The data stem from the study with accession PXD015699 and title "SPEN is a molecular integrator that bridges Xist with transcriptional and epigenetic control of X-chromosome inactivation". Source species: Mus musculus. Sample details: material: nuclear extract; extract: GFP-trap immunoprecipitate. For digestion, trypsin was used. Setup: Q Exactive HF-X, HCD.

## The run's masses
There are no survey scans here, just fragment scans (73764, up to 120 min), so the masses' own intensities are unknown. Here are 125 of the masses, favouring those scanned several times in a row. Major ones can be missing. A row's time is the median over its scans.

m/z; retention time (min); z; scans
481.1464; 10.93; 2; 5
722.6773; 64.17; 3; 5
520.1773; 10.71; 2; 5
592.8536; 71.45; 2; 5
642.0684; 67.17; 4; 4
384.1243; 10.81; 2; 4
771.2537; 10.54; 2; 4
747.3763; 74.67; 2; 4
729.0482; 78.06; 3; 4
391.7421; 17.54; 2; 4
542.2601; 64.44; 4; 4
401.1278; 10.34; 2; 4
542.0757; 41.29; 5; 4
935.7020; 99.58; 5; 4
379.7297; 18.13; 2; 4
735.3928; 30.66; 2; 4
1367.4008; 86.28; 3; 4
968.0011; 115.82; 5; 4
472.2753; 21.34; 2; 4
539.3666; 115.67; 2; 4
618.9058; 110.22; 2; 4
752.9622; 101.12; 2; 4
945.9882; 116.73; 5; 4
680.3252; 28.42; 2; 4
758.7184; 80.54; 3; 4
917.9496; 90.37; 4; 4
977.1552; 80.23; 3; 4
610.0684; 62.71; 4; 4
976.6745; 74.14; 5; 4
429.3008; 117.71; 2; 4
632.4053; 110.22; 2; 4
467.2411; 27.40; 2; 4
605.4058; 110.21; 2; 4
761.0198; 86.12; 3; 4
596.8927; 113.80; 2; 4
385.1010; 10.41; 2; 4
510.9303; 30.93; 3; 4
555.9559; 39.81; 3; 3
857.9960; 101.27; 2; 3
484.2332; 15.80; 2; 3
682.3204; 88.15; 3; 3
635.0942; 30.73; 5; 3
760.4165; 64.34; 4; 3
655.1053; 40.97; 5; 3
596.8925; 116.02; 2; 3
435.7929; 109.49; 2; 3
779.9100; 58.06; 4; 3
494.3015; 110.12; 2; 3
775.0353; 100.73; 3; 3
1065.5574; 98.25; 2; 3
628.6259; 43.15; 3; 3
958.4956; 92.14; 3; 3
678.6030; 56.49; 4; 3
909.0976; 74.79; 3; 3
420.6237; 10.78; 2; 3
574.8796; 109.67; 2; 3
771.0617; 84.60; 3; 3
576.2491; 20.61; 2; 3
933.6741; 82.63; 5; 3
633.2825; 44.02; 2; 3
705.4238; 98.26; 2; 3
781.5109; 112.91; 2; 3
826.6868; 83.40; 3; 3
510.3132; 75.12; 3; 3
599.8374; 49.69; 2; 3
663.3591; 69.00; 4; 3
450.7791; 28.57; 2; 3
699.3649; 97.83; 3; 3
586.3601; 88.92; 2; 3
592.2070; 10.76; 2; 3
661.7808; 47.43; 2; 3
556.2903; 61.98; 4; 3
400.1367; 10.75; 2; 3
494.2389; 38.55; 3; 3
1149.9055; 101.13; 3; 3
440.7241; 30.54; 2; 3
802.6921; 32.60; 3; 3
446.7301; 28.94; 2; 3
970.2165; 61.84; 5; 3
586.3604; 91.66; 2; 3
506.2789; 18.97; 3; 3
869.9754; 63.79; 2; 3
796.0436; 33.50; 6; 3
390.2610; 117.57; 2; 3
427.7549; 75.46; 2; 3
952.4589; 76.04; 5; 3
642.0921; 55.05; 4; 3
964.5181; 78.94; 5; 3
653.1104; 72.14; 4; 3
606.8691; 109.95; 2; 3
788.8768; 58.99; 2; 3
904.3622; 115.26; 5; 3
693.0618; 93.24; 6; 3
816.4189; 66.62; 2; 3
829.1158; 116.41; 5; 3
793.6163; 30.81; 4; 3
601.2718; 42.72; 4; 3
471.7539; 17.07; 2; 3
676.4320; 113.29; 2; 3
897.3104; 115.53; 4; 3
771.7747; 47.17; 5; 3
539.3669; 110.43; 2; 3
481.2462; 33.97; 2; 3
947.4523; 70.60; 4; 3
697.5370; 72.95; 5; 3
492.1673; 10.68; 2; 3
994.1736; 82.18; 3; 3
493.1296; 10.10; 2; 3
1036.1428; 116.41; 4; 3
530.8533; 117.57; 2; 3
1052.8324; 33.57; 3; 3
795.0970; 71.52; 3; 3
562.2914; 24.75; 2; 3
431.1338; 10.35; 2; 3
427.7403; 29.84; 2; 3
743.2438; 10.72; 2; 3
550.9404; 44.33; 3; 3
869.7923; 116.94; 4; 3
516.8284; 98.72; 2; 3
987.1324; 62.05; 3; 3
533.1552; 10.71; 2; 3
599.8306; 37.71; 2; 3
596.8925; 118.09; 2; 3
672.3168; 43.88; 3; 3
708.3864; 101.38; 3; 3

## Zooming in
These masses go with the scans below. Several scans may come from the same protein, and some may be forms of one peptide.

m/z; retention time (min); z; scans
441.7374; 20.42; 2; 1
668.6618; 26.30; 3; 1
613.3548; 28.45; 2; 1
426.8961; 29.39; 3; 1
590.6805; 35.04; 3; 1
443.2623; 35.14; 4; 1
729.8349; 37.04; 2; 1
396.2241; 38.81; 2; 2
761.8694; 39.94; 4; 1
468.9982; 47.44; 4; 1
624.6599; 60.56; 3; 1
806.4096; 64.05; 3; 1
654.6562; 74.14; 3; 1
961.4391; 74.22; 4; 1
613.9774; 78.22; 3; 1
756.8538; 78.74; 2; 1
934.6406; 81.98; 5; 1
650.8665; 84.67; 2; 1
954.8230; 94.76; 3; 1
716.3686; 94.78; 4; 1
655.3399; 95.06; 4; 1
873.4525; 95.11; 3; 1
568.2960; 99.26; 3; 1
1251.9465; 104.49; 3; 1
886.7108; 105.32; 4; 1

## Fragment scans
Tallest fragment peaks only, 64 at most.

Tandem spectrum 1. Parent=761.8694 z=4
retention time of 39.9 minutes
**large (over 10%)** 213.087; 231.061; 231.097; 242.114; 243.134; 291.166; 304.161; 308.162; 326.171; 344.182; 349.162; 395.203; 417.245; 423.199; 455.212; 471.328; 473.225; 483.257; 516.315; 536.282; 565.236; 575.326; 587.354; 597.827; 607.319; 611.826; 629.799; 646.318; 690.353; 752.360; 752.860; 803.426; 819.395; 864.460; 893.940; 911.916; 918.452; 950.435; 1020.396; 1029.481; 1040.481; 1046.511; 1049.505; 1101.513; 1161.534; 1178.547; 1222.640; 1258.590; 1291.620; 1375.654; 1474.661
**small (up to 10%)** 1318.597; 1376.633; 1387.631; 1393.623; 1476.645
Proposed sequence: LGDHIAEKTSAVPNHSEPDQDTDAVLER
ID confidence: 99%
Protein: Protein virilizer homolog (Virma, A2AIV2)
Peak assignments: 213.087 -> internal PD | 243.134 -> internal LE | 304.161 -> y2 | 349.162 -> internal PNH | 395.203 -> a4 | 417.245 -> y3 | 423.199 -> b4 | 483.257 -> b9 2+ | 516.315 -> y4 | 536.282 -> b5 | 565.236 -> internal PNHSE | 587.354 -> y5 | 607.319 -> b6 | 611.826 -> b12 2+ | 629.799 -> y11 2+ | 803.426 -> y7 | 864.460 -> b8 | 893.940 -> b17 2+ | 911.916 -> y16 2+ | 918.452 -> y8 | 1029.481 -> y9-NH3 | 1040.481 -> y19 2+ | 1046.511 -> y9 | 1161.534 -> y10 | 1222.640 -> b12 | 1258.590 -> y11 | 1387.631 -> y12 | 1474.661 -> y13

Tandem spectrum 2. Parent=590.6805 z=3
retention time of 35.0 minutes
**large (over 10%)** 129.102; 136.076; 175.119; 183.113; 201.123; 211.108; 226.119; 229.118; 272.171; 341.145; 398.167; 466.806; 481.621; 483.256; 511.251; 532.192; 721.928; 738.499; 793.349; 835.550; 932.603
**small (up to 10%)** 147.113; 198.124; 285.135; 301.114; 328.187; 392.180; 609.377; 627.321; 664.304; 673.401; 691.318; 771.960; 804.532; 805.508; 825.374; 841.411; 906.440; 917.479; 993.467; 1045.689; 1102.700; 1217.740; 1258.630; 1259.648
Proposed sequence: EVVPQDGIPPPKRPLK
ID confidence: 99%
Protein: Protein virilizer homolog (Virma, A2AIV2)
Peak assignments: 129.102 -> y1-H2O | 147.113 -> y1 | 198.124 -> internal PQ-CO | 201.123 -> a2 | 211.108 -> b2-H2O | 226.119 -> internal PQ | 229.118 -> b2 | 301.114 -> internal QDG | 328.187 -> b3 | 341.145 -> internal PQD | 398.167 -> internal PQDG | 466.806 -> y8 2+ | 481.621 -> y13 3+ | 511.251 -> internal PQDGI | 609.377 -> y11 2+ | 673.401 -> y12 2+ | 721.928 -> y13 2+ | 738.499 -> y6 | 835.550 -> y7 | 917.479 -> b9-H2O | 932.603 -> y8 | 1045.689 -> y9 | 1102.700 -> y10 | 1217.740 -> y11

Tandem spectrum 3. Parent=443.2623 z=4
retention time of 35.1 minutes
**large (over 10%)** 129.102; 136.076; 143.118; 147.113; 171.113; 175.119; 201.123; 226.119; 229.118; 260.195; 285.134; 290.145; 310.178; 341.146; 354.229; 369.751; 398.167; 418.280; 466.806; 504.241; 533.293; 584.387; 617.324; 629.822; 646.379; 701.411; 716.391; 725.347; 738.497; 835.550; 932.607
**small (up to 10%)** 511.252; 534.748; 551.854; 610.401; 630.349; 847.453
Same neutral mass as scan 2, in a different charge state and at about the same time. The peaks in common include that scan's b2, y1, y6, y7, y8 and y8 2+.
Proposed sequence: EVVPQDGIPPPKRPLK
ID confidence: 99%
Protein: Protein virilizer homolog (Virma, A2AIV2)
Peak assignments: 129.102 -> y1-H2O | 143.118 -> internal GI-CO | 147.113 -> y1 | 171.113 -> internal GI | 201.123 -> a2 | 226.119 -> internal PQ | 229.118 -> b2 | 260.195 -> y2 | 310.178 -> b3-H2O | 341.146 -> internal PQD | 369.751 -> y6 2+ | 398.167 -> internal PQDG | 418.280 -> y7 2+ | 466.806 -> y8 2+ | 511.252 -> internal PQDGI | 551.854 -> y10 2+ | 725.347 -> b7 | 738.497 -> y6 | 835.550 -> y7 | 932.607 -> y8

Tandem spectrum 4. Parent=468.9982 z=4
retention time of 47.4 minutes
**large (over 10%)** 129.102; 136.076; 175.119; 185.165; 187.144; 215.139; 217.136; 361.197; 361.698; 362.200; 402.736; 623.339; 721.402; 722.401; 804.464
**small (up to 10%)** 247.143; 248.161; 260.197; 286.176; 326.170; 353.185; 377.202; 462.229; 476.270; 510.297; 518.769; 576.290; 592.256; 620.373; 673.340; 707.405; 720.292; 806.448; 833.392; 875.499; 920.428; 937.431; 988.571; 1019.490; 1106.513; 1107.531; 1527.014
Proposed sequence: none found

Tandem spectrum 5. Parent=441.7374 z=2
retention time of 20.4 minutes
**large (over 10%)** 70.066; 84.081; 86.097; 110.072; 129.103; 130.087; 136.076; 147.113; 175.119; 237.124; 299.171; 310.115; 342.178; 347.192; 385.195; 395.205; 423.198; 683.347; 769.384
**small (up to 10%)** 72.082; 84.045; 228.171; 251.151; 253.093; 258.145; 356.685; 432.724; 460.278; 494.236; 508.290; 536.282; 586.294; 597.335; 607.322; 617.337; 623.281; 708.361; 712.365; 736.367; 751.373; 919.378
Relative to scan 1, the neutral mass is about 2161.99 Da lighter. Shared peaks include scan 1's b4, b5 and b6.
Proposed sequence: LGDHIAEK
ID confidence: 99%
Protein: Protein virilizer homolog (Virma, A2AIV2)
Peak assignments: 84.045 -> Imm-E-H2O | 84.081 -> Imm-K-NH3 | 86.097 -> Imm-L/I | 110.072 -> Imm-H | 129.103 -> y1-H2O | 130.087 -> y1-NH3 | 147.113 -> y1 | 251.151 -> internal HI | 253.093 -> internal DH | 258.145 -> a3 | 299.171 -> y5 2+ | 310.115 -> internal GDH | 347.192 -> y3 | 356.685 -> y6 2+ | 385.195 -> y7 2+ | 395.205 -> a4 | 423.198 -> b4 | 460.278 -> y4 | 508.290 -> a5 | 536.282 -> b5 | 597.335 -> y5 | 607.322 -> b6 | 712.365 -> y6 | 736.367 -> b7 | 751.373 -> y7-H2O | 769.384 -> y7

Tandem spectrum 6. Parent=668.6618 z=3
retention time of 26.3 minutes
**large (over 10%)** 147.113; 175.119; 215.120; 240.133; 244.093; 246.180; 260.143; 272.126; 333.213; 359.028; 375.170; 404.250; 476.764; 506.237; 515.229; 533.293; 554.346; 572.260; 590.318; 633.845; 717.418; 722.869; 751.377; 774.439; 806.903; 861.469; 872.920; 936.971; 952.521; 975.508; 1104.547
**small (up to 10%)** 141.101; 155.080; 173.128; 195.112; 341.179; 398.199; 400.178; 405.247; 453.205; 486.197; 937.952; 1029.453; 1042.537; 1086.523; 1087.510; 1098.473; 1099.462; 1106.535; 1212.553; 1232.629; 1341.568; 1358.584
Proposed sequence: MKDQGPDKENSGAVE(me)ASVK
ID confidence: 30%
Not ruled out: none of these - 70%
Protein: Protein virilizer homolog (Virma, A2AIV2), if the peptide is right
Peak assignments: 147.113 -> y1 | 155.080 -> internal GP | 244.093 -> internal DQ | 246.180 -> y2 | 260.143 -> b2 | 333.213 -> y3 | 341.179 -> internal PDK | 375.170 -> b3 | 404.250 -> y4 | 486.197 -> b4-NH3 | 506.237 -> b9-H2O 2+ | 515.229 -> b9 2+ | 572.260 -> b10 2+ | 717.418 -> y7 | 722.869 -> y14 2+ | 751.377 -> y15 2+ | 774.439 -> y8 | 806.903 -> y16-NH3 2+ | 861.469 -> y9 | 872.920 -> y17 2+ | 936.971 -> y18 2+ | 975.508 -> y10 | 1029.453 -> b9 | 1086.523 -> y11-H2O | 1087.510 -> y11-NH3 | 1104.547 -> y11 | 1212.553 -> b11-H2O | 1232.629 -> y12 | 1341.568 -> b13-NH3 | 1358.584 -> b13

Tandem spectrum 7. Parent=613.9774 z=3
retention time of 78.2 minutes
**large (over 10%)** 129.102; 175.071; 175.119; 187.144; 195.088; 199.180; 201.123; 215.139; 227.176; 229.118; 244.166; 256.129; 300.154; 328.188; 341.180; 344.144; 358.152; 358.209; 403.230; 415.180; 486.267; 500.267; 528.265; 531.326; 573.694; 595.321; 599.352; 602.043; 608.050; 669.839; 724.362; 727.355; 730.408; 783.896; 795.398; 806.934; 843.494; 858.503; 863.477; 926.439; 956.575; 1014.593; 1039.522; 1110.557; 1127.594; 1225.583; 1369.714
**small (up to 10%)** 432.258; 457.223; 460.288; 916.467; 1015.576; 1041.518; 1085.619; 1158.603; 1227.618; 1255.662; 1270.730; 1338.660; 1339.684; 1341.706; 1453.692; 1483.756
Proposed sequence: SSVLDLDALMAEYKER
ID confidence: 99%
Protein: RIKEN cDNA 2900026A02 gene (2900026A02Rik, A0A1B0GR85)
Peak assignments: 175.071 -> b2 | 175.119 -> y1 | 256.129 -> b3-H2O | 300.154 -> internal LDA | 328.188 -> internal VLD | 344.144 -> internal DLD | 415.180 -> internal DLDA | 432.258 -> y3 | 595.321 -> y4 | 669.839 -> y11 2+ | 724.362 -> y5 | 727.355 -> y12 2+ | 783.896 -> y13 2+ | 795.398 -> y6 | 926.439 -> y7 | 1039.522 -> y8 | 1110.557 -> y9 | 1225.583 -> y10 | 1338.660 -> y11 | 1453.692 -> y12
Probable second peptide in the scan: TLGVDLVALATR (2+), giving 215.139 -> b2 | 460.288 -> y4 | 531.326 -> y5 | 858.503 -> y8 | 1014.593 -> y10

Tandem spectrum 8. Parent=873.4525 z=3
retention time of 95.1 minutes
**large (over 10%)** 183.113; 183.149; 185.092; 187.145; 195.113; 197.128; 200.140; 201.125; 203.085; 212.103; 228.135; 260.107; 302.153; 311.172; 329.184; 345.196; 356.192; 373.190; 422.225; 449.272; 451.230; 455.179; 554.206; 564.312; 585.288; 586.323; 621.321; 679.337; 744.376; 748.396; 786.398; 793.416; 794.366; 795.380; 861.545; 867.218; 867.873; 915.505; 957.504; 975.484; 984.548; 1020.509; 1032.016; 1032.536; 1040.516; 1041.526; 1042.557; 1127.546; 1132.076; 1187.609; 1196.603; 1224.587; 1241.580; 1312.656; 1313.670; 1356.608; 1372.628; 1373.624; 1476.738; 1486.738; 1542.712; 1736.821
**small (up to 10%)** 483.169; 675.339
Proposed sequence: NLQSLITLMEYYSKEALGDSKSK
ID confidence: 90%
Protein: Protein virilizer homolog (Virma, A2AIV2)
Peak assignments: 200.140 -> a2 | 228.135 -> b2 | 302.153 -> y6-H2O 2+ | 311.172 -> internal LQS-H2O | 329.184 -> internal LQS | 356.192 -> b3 | 449.272 -> y4 | 621.321 -> y6 | 794.366 -> y14-NH3 2+ | 975.484 -> y17 2+ | 1032.016 -> y18 2+ | 1132.076 -> y20 2+ | 1187.609 -> y21-NH3 2+ | 1312.656 -> y12 | 1313.670 -> y12 isotope

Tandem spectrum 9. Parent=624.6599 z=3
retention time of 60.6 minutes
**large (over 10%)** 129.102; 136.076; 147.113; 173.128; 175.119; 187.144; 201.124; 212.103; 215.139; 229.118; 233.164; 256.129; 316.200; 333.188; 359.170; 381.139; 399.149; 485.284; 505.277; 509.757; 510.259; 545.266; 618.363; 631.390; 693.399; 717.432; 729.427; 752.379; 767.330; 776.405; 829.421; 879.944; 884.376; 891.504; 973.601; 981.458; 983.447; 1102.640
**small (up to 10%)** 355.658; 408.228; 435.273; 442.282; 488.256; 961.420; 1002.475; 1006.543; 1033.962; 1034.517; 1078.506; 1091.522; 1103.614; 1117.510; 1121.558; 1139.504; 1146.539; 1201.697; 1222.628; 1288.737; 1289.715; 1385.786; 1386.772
Proposed sequence: ITGPPERDDPYPVLFR
ID confidence: 99%
Protein: Protein virilizer homolog (Virma, A2AIV2)
Peak assignments: 136.076 -> Imm-Y | 175.119 -> y1 | 187.144 -> a2 | 215.139 -> b2 | 256.129 -> internal TGP | 316.200 -> y5 2+ | 435.273 -> y3 | 631.390 -> y5 | 752.379 -> y12 2+ | 829.421 -> y14 2+ | 879.944 -> y15 2+ | 891.504 -> y7 | 981.458 -> b9 | 1006.543 -> y8 | 1078.506 -> b10 | 1121.558 -> y9
Probable second peptide in the scan: KYQDEYGVSSVIPNFK (3+), giving 147.113 -> y1 | 505.277 -> y4 | 618.363 -> y5 | 717.432 -> y6 | 884.376 -> b7 | 983.447 -> b8

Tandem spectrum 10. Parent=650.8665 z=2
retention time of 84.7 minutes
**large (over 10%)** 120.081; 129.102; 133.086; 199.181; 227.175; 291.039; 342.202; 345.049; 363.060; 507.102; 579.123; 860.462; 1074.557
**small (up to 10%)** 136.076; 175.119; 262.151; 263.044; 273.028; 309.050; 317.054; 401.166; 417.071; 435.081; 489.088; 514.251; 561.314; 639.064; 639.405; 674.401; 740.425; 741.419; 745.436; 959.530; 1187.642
Proposed sequence: IIDVDALWLSR
ID confidence: 99%
Protein: RIKEN cDNA 2900026A02 gene (2900026A02Rik, A0A1B0GR85)
Peak assignments: 175.119 -> y1 | 199.181 -> a2 | 227.175 -> b2 | 262.151 -> y2 | 342.202 -> b3 | 401.166 -> internal DVDA | 561.314 -> y4 | 674.401 -> y5 | 740.425 -> b7 | 745.436 -> y6 | 860.462 -> y7 | 959.530 -> y8 | 1074.557 -> y9 | 1187.642 -> y10

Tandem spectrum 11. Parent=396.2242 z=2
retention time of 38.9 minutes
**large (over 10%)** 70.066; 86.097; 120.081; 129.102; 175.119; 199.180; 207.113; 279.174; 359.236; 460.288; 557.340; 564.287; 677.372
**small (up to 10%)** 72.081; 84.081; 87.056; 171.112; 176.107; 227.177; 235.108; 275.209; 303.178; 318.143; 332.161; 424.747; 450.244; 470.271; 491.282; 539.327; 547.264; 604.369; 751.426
Proposed sequence: SFPTIAR
ID confidence: 95%
Protein: Protein virilizer homolog (Virma, A2AIV2)
Peak assignments: 70.066 -> Imm-P | 86.097 -> Imm-L/I | 120.081 -> Imm-F | 175.119 -> y1 | 207.113 -> a2 | 235.108 -> b2 | 279.174 -> y5 2+ | 332.161 -> b3 | 359.236 -> y3 | 460.288 -> y4 | 539.327 -> y5-H2O | 557.340 -> y5

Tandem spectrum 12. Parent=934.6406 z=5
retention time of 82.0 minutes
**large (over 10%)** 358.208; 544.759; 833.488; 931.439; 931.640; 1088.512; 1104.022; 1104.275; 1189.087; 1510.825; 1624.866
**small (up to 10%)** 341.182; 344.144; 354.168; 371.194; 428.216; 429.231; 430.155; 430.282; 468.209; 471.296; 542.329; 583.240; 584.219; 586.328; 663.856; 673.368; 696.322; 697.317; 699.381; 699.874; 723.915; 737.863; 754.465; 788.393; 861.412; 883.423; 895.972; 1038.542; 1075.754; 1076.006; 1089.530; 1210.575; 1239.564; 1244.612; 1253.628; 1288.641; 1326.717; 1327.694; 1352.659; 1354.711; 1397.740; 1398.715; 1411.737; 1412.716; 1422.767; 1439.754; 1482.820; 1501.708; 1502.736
Proposed sequence: unidentified

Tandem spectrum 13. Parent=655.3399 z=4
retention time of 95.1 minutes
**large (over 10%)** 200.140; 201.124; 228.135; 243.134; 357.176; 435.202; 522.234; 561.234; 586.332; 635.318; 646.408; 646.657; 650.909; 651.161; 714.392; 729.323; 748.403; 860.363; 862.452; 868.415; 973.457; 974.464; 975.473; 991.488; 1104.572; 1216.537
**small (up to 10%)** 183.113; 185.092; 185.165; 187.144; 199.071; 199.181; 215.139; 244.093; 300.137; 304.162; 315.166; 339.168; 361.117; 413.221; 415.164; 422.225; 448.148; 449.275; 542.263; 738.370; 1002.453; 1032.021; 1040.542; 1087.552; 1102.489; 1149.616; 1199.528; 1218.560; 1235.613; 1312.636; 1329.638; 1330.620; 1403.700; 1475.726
The same neutral mass as scan 8, in a different charge state and at about the same time. Recurring here: scan 8's b2, y4, y17 2+ and y18 2+.
Proposed sequence: NLQSLITLMEYYSKEALGDSKSK
ID confidence: 90%
Protein: Protein virilizer homolog (Virma, A2AIV2)
Peak assignments: 200.140 -> a2 | 228.135 -> b2 | 339.168 -> b3-NH3 | 449.275 -> y4 | 738.370 -> y13 2+ | 868.415 -> y15 2+ | 975.473 -> y17 2+ | 1032.021 -> y18 2+ | 1149.616 -> y11 | 1475.726 -> y13
Probable second peptide in the scan: LSNMDPAMLENLLSMER (3+), giving 201.124 -> b2 | 304.162 -> y2 | 315.166 -> b3 | 435.202 -> y3 | 522.234 -> y4 | 561.234 -> b5 | 635.318 -> y5 | 729.323 -> b7 | 748.403 -> y6 | 860.363 -> b8 | 991.488 -> y8 | 1102.489 -> b10 | 1104.572 -> y9 | 1216.537 -> b11 | 1235.613 -> y10 | 1403.700 -> y12

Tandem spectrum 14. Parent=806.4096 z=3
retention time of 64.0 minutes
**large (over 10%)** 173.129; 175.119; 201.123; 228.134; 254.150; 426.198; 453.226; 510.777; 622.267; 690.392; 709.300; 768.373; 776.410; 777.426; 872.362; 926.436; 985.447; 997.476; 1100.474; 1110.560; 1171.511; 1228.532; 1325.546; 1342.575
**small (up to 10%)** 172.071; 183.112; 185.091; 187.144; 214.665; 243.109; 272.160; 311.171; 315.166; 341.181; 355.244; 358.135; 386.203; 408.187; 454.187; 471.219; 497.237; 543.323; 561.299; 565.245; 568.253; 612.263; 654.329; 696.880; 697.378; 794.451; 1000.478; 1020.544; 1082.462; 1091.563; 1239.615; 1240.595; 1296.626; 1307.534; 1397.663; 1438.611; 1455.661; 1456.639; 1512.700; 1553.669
Proposed sequence: RVVSTFSKDTGELASASLDFMR
ID confidence: 99%
Protein: Protein virilizer homolog (Virma, A2AIV2)
Peak assignments: 175.119 -> y1 | 254.150 -> internal LAS-H2O | 272.160 -> internal LAS | 355.244 -> b3 | 453.226 -> y3 | 510.777 -> b9 2+ | 543.323 -> b5 | 561.299 -> b10 2+ | 568.253 -> y4 | 654.329 -> b12 2+ | 690.392 -> b6 | 768.373 -> y6 | 777.426 -> b7 | 926.436 -> y8 | 997.476 -> y9 | 1020.544 -> b9 | 1110.560 -> y10 | 1239.615 -> y11 | 1296.626 -> y12 | 1397.663 -> y13 | 1512.700 -> y14

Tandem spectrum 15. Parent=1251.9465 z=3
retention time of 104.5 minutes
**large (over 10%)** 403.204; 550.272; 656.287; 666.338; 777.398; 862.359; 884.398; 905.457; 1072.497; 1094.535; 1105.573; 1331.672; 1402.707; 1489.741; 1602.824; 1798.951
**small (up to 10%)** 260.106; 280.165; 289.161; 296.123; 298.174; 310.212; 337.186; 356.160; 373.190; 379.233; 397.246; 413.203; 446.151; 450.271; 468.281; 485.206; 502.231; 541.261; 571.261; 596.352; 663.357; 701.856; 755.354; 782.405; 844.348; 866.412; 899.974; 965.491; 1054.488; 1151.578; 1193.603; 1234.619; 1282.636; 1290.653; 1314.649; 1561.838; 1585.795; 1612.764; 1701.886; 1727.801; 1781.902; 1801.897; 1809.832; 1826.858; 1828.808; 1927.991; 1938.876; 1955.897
Proposed sequence: QMLESSGEPLPLSDQDVEPVLSAPESLQNLFNNR
ID confidence: 99%
Protein: Protein virilizer homolog (Virma, A2AIV2)
Peak assignments: 260.106 -> b2 | 280.165 -> internal PLS-H2O | 289.161 -> y2 | 298.174 -> internal PLS | 310.212 -> internal PVL | 356.160 -> b3-NH3 | 373.190 -> b3 | 397.246 -> internal PVLS | 403.204 -> y3 | 413.203 -> internal PLSD | 446.151 -> internal SDQD | 468.281 -> internal PVLSA | 485.206 -> b4-NH3 | 502.231 -> b4 | 541.261 -> internal PLSDQ | 550.272 -> y4 | 656.287 -> internal PLSDQD | 663.357 -> y5 | 666.338 -> y11 2+ | 701.856 -> y12 2+ | 777.398 -> y6 | 844.348 -> b8-H2O | 862.359 -> b8 | 899.974 -> y16 2+ | 905.457 -> y7 | 1054.488 -> b10-H2O | 1072.497 -> b10 | 1105.573 -> y9 | 1234.619 -> y10 | 1282.636 -> b12 | 1314.649 -> y11-NH3 | 1331.672 -> y11 | 1402.707 -> y12 | 1489.741 -> y13 | 1585.795 -> y14-NH3 | 1602.824 -> y14 | 1612.764 -> b15 | 1701.886 -> y15 | 1781.902 -> y16-NH3 | 1798.951 -> y16 | 1809.832 -> b17-NH3 | 1826.858 -> b17 | 1927.991 -> y17 | 1938.876 -> b18-NH3 | 1955.897 -> b18

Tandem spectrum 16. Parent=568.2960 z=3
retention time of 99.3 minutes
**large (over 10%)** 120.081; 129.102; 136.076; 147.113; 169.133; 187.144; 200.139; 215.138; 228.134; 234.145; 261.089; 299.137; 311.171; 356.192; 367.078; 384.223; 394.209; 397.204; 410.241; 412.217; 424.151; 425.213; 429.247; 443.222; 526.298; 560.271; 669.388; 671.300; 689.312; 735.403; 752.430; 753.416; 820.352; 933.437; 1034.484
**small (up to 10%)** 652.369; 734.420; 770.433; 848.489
Against scan 13, the neutral mass is about 915.46 Da lighter. Recurring here: that scan's b2. Shifted by that mass: that scan's y11 to 234.145 (y2 here), y13 to 560.271 (y4 here).
Proposed sequence: NLQSLITLMEYYSK
ID confidence: 99%
Protein: Protein virilizer homolog (Virma, A2AIV2)
Peak assignments: 129.102 -> y1-H2O | 136.076 -> Imm-Y | 147.113 -> y1 | 187.144 -> internal IT-CO | 200.139 -> a2 | 215.138 -> internal IT | 228.134 -> b2 | 234.145 -> y2 | 261.089 -> internal ME | 356.192 -> b3 | 397.204 -> y3 | 424.151 -> internal MEY | 425.213 -> b4-H2O | 443.222 -> b4 | 560.271 -> y4 | 652.369 -> b6-NH3 | 669.388 -> b6 | 671.300 -> y5-H2O | 689.312 -> y5 | 752.430 -> b7-H2O | 753.416 -> b7-NH3 | 770.433 -> b7 | 820.352 -> y6 | 933.437 -> y7 | 1034.484 -> y8

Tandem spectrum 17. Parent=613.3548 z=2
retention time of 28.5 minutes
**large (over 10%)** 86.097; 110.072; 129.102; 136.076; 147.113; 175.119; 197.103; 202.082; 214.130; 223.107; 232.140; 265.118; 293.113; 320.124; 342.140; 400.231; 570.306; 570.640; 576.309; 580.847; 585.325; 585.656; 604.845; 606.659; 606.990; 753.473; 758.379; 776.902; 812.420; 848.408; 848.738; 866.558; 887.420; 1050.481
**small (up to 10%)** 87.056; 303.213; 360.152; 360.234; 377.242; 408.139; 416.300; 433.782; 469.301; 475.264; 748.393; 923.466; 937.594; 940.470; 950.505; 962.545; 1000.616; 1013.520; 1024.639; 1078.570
Proposed sequence: NSSALHSLLKR
ID confidence: 99%
Protein: Protein virilizer homolog (Virma, A2AIV2)
Peak assignments: 86.097 -> Imm-L/I | 87.056 -> a1 | 110.072 -> Imm-H | 175.119 -> y1 | 202.082 -> b2 | 303.213 -> y2 | 342.140 -> b4-H2O | 360.152 -> b4 | 377.242 -> y6 2+ | 416.300 -> y3 | 433.782 -> y7 2+ | 469.301 -> y8 2+ | 604.845 -> precursor-NH3 2+ | 753.473 -> y6 | 866.558 -> y7 | 937.594 -> y8

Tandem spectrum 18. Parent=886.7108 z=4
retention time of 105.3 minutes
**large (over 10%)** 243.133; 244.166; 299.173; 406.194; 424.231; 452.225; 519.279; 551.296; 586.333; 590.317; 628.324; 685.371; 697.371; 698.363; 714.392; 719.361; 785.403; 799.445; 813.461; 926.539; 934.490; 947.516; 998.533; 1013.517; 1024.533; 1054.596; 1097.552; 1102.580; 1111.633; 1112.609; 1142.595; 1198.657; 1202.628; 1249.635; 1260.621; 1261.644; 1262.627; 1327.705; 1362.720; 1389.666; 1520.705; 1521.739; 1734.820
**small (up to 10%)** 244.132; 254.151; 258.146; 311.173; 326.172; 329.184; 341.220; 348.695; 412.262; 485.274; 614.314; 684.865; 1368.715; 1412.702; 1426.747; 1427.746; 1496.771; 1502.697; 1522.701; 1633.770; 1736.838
Proposed sequence: SAVGHVFSLDKNLQSLITLMEYYSKEALGDSK
ID confidence: 99%
Protein: Protein virilizer homolog (Virma, A2AIV2)
Peak assignments: 258.146 -> b3 | 311.173 -> internal LQS-H2O | 329.184 -> internal LQS | 406.194 -> y4 | 424.231 -> y8 2+ | 452.225 -> b5 | 519.279 -> y5 | 551.296 -> b6 | 590.317 -> y6 | 628.324 -> b12 2+ | 684.865 -> b13 2+ | 685.371 -> b13 2+ isotope | 698.363 -> b7 | 719.361 -> y7 | 785.403 -> b8 | 934.490 -> y9 | 947.516 -> b18-NH3 2+ | 1013.517 -> b10 | 1024.533 -> y18 2+ | 1097.552 -> y10 | 1142.595 -> b21 2+ | 1260.621 -> y11 | 1368.715 -> b13 | 1389.666 -> y12 | 1496.771 -> b14 | 1502.697 -> y13-H2O | 1520.705 -> y13 | 1633.770 -> y14 | 1734.820 -> y15

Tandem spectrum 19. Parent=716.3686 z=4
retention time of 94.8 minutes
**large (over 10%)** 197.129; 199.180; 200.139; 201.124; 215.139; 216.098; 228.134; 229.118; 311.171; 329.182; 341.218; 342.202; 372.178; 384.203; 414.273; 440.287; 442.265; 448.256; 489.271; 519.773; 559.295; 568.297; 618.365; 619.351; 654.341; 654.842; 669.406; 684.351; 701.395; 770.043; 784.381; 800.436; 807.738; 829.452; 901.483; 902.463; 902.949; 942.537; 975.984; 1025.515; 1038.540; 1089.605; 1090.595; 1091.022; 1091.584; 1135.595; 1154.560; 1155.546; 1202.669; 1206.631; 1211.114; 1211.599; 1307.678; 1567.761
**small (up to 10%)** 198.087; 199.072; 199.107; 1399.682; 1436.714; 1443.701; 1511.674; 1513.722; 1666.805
Proposed sequence: LTNLLEEVFHVMETAPHTMTQPPVK
ID confidence: 99%
Protein: Protein virilizer homolog (Virma, A2AIV2)
Peak assignments: 197.129 -> b2-H2O | 198.087 -> internal TN-H2O | 200.139 -> internal NL-CO | 201.124 -> internal EV-CO | 215.139 -> b2 | 216.098 -> internal TN | 228.134 -> internal NL | 229.118 -> internal EV | 311.171 -> b3-H2O | 329.182 -> b3 | 341.218 -> internal NLL | 372.178 -> internal LEE | 384.203 -> internal VFH | 414.273 -> a4 | 440.287 -> y4 | 442.265 -> b4 | 519.773 -> y9 2+ | 559.295 -> y10-H2O 2+ | 568.297 -> y10 2+ | 654.341 -> y12 2+ | 654.842 -> y12 2+ isotope | 770.043 -> y20 3+ | 784.381 -> y14 2+ | 800.436 -> y7 | 807.738 -> y21 3+ | 901.483 -> y8 | 975.984 -> y17 2+ | 1025.515 -> y18 2+ | 1038.540 -> y9 | 1135.595 -> y10 | 1154.560 -> y20 2+ | 1206.631 -> y11 | 1211.114 -> y21 2+ | 1307.678 -> y12 | 1436.714 -> y13 | 1567.761 -> y14

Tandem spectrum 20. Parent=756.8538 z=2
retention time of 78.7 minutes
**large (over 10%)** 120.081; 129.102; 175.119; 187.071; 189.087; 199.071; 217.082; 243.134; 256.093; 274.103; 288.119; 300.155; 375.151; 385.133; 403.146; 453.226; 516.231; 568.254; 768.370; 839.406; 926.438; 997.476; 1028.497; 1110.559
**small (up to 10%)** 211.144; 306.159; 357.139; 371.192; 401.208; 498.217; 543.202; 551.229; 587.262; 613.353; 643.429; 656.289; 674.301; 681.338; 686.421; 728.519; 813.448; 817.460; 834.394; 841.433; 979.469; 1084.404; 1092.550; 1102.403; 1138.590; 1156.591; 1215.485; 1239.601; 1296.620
Relative to scan 14, the neutral mass is about 904.51 Da lighter. Shared peaks include scan 14's y3, y4, y6, y8, y9, y10, y11 and y12.
Proposed sequence: DTGELASASLDFMR
ID confidence: 99%
Protein: Protein virilizer homolog (Virma, A2AIV2)
Peak assignments: 120.081 -> Imm-F | 175.119 -> y1 | 187.071 -> internal GE | 189.087 -> a2 | 199.071 -> b2-H2O | 217.082 -> b2 | 243.134 -> internal EL | 256.093 -> b3-H2O | 274.103 -> b3 | 288.119 -> internal TGE | 300.155 -> internal GEL | 306.159 -> y2 | 371.192 -> internal GELA | 375.151 -> a4 | 385.133 -> b4-H2O | 403.146 -> b4 | 453.226 -> y3 | 498.217 -> b5-H2O | 516.231 -> b5 | 551.229 -> y4-NH3 | 568.254 -> y4 | 587.262 -> b6 | 656.289 -> b7-H2O | 674.301 -> b7 | 681.338 -> y5 | 768.370 -> y6 | 839.406 -> y7 | 926.438 -> y8 | 979.469 -> y9-H2O | 997.476 -> y9 | 1092.550 -> y10-H2O | 1110.559 -> y10 | 1239.601 -> y11 | 1296.620 -> y12

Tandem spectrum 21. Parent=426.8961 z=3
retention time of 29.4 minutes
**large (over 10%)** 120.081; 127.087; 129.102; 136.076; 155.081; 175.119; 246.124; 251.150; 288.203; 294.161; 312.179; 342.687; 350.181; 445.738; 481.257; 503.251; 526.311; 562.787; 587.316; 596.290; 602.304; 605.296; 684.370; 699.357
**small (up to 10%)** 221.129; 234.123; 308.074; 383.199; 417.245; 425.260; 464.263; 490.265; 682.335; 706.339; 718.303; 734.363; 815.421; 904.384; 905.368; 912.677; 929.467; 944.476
Proposed sequence: LHVNMGTTLHR
ID confidence: 99%
Protein: Protein virilizer homolog (Virma, A2AIV2)
Peak assignments: 175.119 -> y1 | 251.150 -> b2 | 312.179 -> y2 | 425.260 -> y3 | 464.263 -> b4 | 526.311 -> y4 | 815.421 -> y7 | 929.467 -> y8

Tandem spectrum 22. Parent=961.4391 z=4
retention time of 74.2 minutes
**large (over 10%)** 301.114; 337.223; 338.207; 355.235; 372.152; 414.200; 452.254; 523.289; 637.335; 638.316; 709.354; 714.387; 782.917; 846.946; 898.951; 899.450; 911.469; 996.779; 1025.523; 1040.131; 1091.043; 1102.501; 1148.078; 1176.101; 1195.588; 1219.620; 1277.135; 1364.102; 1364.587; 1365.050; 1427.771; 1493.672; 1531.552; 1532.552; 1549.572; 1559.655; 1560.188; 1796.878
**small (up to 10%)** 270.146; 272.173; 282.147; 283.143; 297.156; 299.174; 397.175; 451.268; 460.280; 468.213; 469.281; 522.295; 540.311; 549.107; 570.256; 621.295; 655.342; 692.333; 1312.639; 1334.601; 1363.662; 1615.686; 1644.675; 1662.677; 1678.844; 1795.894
Proposed sequence: QILNADAM(ox)GCCGD(-h2o)DSGLMEVEGAHPPRTMSLNAAELK
ID confidence: 30%
Not ruled out: QILNADAM(ox)GCCGDD(-h2o)SGLMEVEGAHPPRTMSLNAAELK - 5%; none of these - 65%
The doubt is over which residue is modified.
Protein: Protein virilizer homolog (Virma, A2AIV2), if the peptide is right
Peak assignments for the leading candidate: 299.174 -> internal LNA | 301.114 -> internal NAD | 337.223 -> b3-H2O | 338.207 -> b3-NH3 | 355.235 -> b3 | 372.152 -> internal NADA | 414.200 -> internal LNAD | 451.268 -> b4-H2O | 452.254 -> b4-NH3 | 460.280 -> y4 | 469.281 -> b4 | 523.289 -> b5-NH3 | 540.311 -> b5 | 637.335 -> b6-H2O | 638.316 -> b6-NH3 | 655.342 -> b6 | 709.354 -> b7-NH3 | 714.387 -> y13 2+ | 782.917 -> y14 2+ | 846.946 -> y16 2+ | 911.469 -> y17 2+ | 1025.523 -> y19 2+ | 1091.043 -> y20 2+ | 1176.101 -> y22 2+ | 1219.620 -> y23 2+ | 1277.135 -> y24 2+ | 1427.771 -> y13 | 1531.552 -> b16-H2O | 1532.552 -> b16-NH3 | 1549.572 -> b16 | 1662.677 -> b17

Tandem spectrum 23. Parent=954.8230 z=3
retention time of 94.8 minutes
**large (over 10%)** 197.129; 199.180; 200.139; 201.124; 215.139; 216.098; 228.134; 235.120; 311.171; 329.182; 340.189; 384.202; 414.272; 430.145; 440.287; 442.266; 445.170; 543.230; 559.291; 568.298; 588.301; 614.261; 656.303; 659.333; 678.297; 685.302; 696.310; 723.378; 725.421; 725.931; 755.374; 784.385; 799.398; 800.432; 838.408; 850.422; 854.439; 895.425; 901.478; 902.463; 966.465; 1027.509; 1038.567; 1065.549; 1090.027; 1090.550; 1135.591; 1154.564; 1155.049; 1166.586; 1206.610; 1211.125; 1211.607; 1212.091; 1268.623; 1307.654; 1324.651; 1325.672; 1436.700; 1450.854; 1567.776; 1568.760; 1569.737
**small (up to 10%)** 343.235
Same neutral mass as scan 19, at another charge and at about the same time. The peaks in common include that scan's y10 2+, y11, y12, y13, y14, y14 2+, y20 2+ and y21 2+.
Proposed sequence: LTNLLEEVFHVMETAPHTMTQPPVK
ID confidence: 99%
Protein: Protein virilizer homolog (Virma, A2AIV2)
Peak assignments: 197.129 -> b2-H2O | 200.139 -> internal NL-CO | 215.139 -> b2 | 216.098 -> internal TN | 228.134 -> internal NL | 235.120 -> internal PH | 311.171 -> b3-H2O | 329.182 -> b3 | 343.235 -> y3 | 384.202 -> internal VFH | 414.272 -> a4 | 440.287 -> y4 | 442.266 -> b4 | 559.291 -> y10-H2O 2+ | 568.298 -> y10 2+ | 696.310 -> internal PHTMTQ | 784.385 -> y14 2+ | 800.432 -> y7 | 901.478 -> y8 | 902.463 -> y16 2+ | 1090.027 -> y19 2+ | 1135.591 -> y10 | 1154.564 -> y20 2+ | 1206.610 -> y11 | 1211.125 -> y21 2+ | 1212.091 -> b21 2+ | 1307.654 -> y12 | 1324.651 -> y23 2+ | 1436.700 -> y13 | 1567.776 -> y14

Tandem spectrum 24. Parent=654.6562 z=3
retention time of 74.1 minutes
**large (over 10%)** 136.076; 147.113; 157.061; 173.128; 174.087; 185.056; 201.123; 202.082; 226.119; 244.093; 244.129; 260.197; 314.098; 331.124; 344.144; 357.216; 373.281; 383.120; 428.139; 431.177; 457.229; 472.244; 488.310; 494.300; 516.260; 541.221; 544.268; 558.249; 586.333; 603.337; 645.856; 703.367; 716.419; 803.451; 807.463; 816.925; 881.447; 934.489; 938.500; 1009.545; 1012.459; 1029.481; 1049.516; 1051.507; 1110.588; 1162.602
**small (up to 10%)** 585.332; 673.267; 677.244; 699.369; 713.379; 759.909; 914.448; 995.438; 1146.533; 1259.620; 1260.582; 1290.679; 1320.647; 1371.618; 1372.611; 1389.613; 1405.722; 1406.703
Proposed sequence: none found

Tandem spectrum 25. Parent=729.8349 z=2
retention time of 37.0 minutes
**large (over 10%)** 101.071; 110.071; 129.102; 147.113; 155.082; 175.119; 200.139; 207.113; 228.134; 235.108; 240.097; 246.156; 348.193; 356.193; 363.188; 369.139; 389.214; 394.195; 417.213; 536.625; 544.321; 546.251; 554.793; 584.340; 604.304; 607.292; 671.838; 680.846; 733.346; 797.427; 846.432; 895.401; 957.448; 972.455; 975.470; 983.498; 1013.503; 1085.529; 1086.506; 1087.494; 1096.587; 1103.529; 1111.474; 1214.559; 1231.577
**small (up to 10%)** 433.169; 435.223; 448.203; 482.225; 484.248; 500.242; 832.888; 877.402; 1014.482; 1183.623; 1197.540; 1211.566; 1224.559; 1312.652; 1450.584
Proposed sequence: SFLSEPSS(ph)PGRSK
ID confidence: 90%
Not ruled out: SFLSEPS(ph)SPGRSK - 5%
The doubt is over which residue is modified.
Protein: Protein virilizer homolog (Virma, A2AIV2)
Peak assignments for the leading candidate: 129.102 -> y1-H2O | 147.113 -> y1 | 207.113 -> a2 | 235.108 -> b2 | 348.193 -> b3 | 417.213 -> b4-H2O | 435.223 -> b4 | 448.203 -> y8 2+ | 544.321 -> y5 | 546.251 -> b5-H2O | 680.846 -> precursor-H3PO4 2+ | 797.427 -> y8-H3PO4 | 877.402 -> y8-H2O | 895.401 -> y8 | 1013.503 -> y10-H3PO4 | 1111.474 -> y10 | 1224.559 -> y11

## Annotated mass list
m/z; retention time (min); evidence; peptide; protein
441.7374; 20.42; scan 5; LGDHIAEK; Virma
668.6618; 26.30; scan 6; MKDQGPDKENSGAVE(me)ASVK (only a guess); Virma, if the peptide is right
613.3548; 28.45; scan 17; NSSALHSLLKR; Virma
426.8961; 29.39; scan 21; LHVNMGTTLHR; Virma
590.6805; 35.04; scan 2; EVVPQDGIPPPKRPLK; Virma
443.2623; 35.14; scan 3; EVVPQDGIPPPKRPLK; Virma
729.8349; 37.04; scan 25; SFLSEPSS(ph)PGRSK (site uncertain); Virma
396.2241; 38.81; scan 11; SFPTIAR; Virma
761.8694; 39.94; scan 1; LGDHIAEKTSAVPNHSEPDQDTDAVLER; Virma
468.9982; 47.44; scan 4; no label; -
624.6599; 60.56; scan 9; ITGPPERDDPYPVLFR; Virma
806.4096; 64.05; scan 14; RVVSTFSKDTGELASASLDFMR; Virma
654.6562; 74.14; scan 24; no label; -
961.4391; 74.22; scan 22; QILNADAM(ox)GCCGD(-h2o)DSGLMEVEGAHPPRTMSLNAAELK (only a guess); Virma, if the peptide is right
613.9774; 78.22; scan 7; SSVLDLDALMAEYKER; RIKEN cDNA 2900026A02 gene (A0A1B0GR85)
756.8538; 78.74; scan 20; DTGELASASLDFMR; Virma
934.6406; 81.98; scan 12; no label; -
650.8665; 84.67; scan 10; IIDVDALWLSR; RIKEN cDNA 2900026A02 gene (A0A1B0GR85)
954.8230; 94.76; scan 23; LTNLLEEVFHVMETAPHTMTQPPVK; Virma
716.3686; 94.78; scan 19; LTNLLEEVFHVMETAPHTMTQPPVK; Virma
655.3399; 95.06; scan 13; NLQSLITLMEYYSKEALGDSKSK; Virma
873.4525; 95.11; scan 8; NLQSLITLMEYYSKEALGDSKSK; Virma
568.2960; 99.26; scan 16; NLQSLITLMEYYSK; Virma
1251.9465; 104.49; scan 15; QMLESSGEPLPLSDQDVEPVLSAPESLQNLFNNR; Virma
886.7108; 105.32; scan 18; SAVGHVFSLDKNLQSLITLMEYYSKEALGDSK; Virma

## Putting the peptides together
- Scans 1, 2, 3, 5, 8, 9, 11, 13, 14, 15, 16, 17, 18, 19, 20, 21, 23 and 25: 15 peptides of Protein virilizer homolog (Virma, A2AIV2). These scans cover residues 569-596, 627-674, 809-842, 988-998, 1370-1401, 1481-1514, 1571-1583 and 1663-1678 of its 1811 residues. Scans 6 and 22 may belong here too.
- Scans 7 and 10: 2 peptides of RIKEN cDNA 2900026A02 gene (2900026A02Rik, A0A1B0GR85). These scans cover residues 1098-1108 and 1165-1180 of its 1767 residues.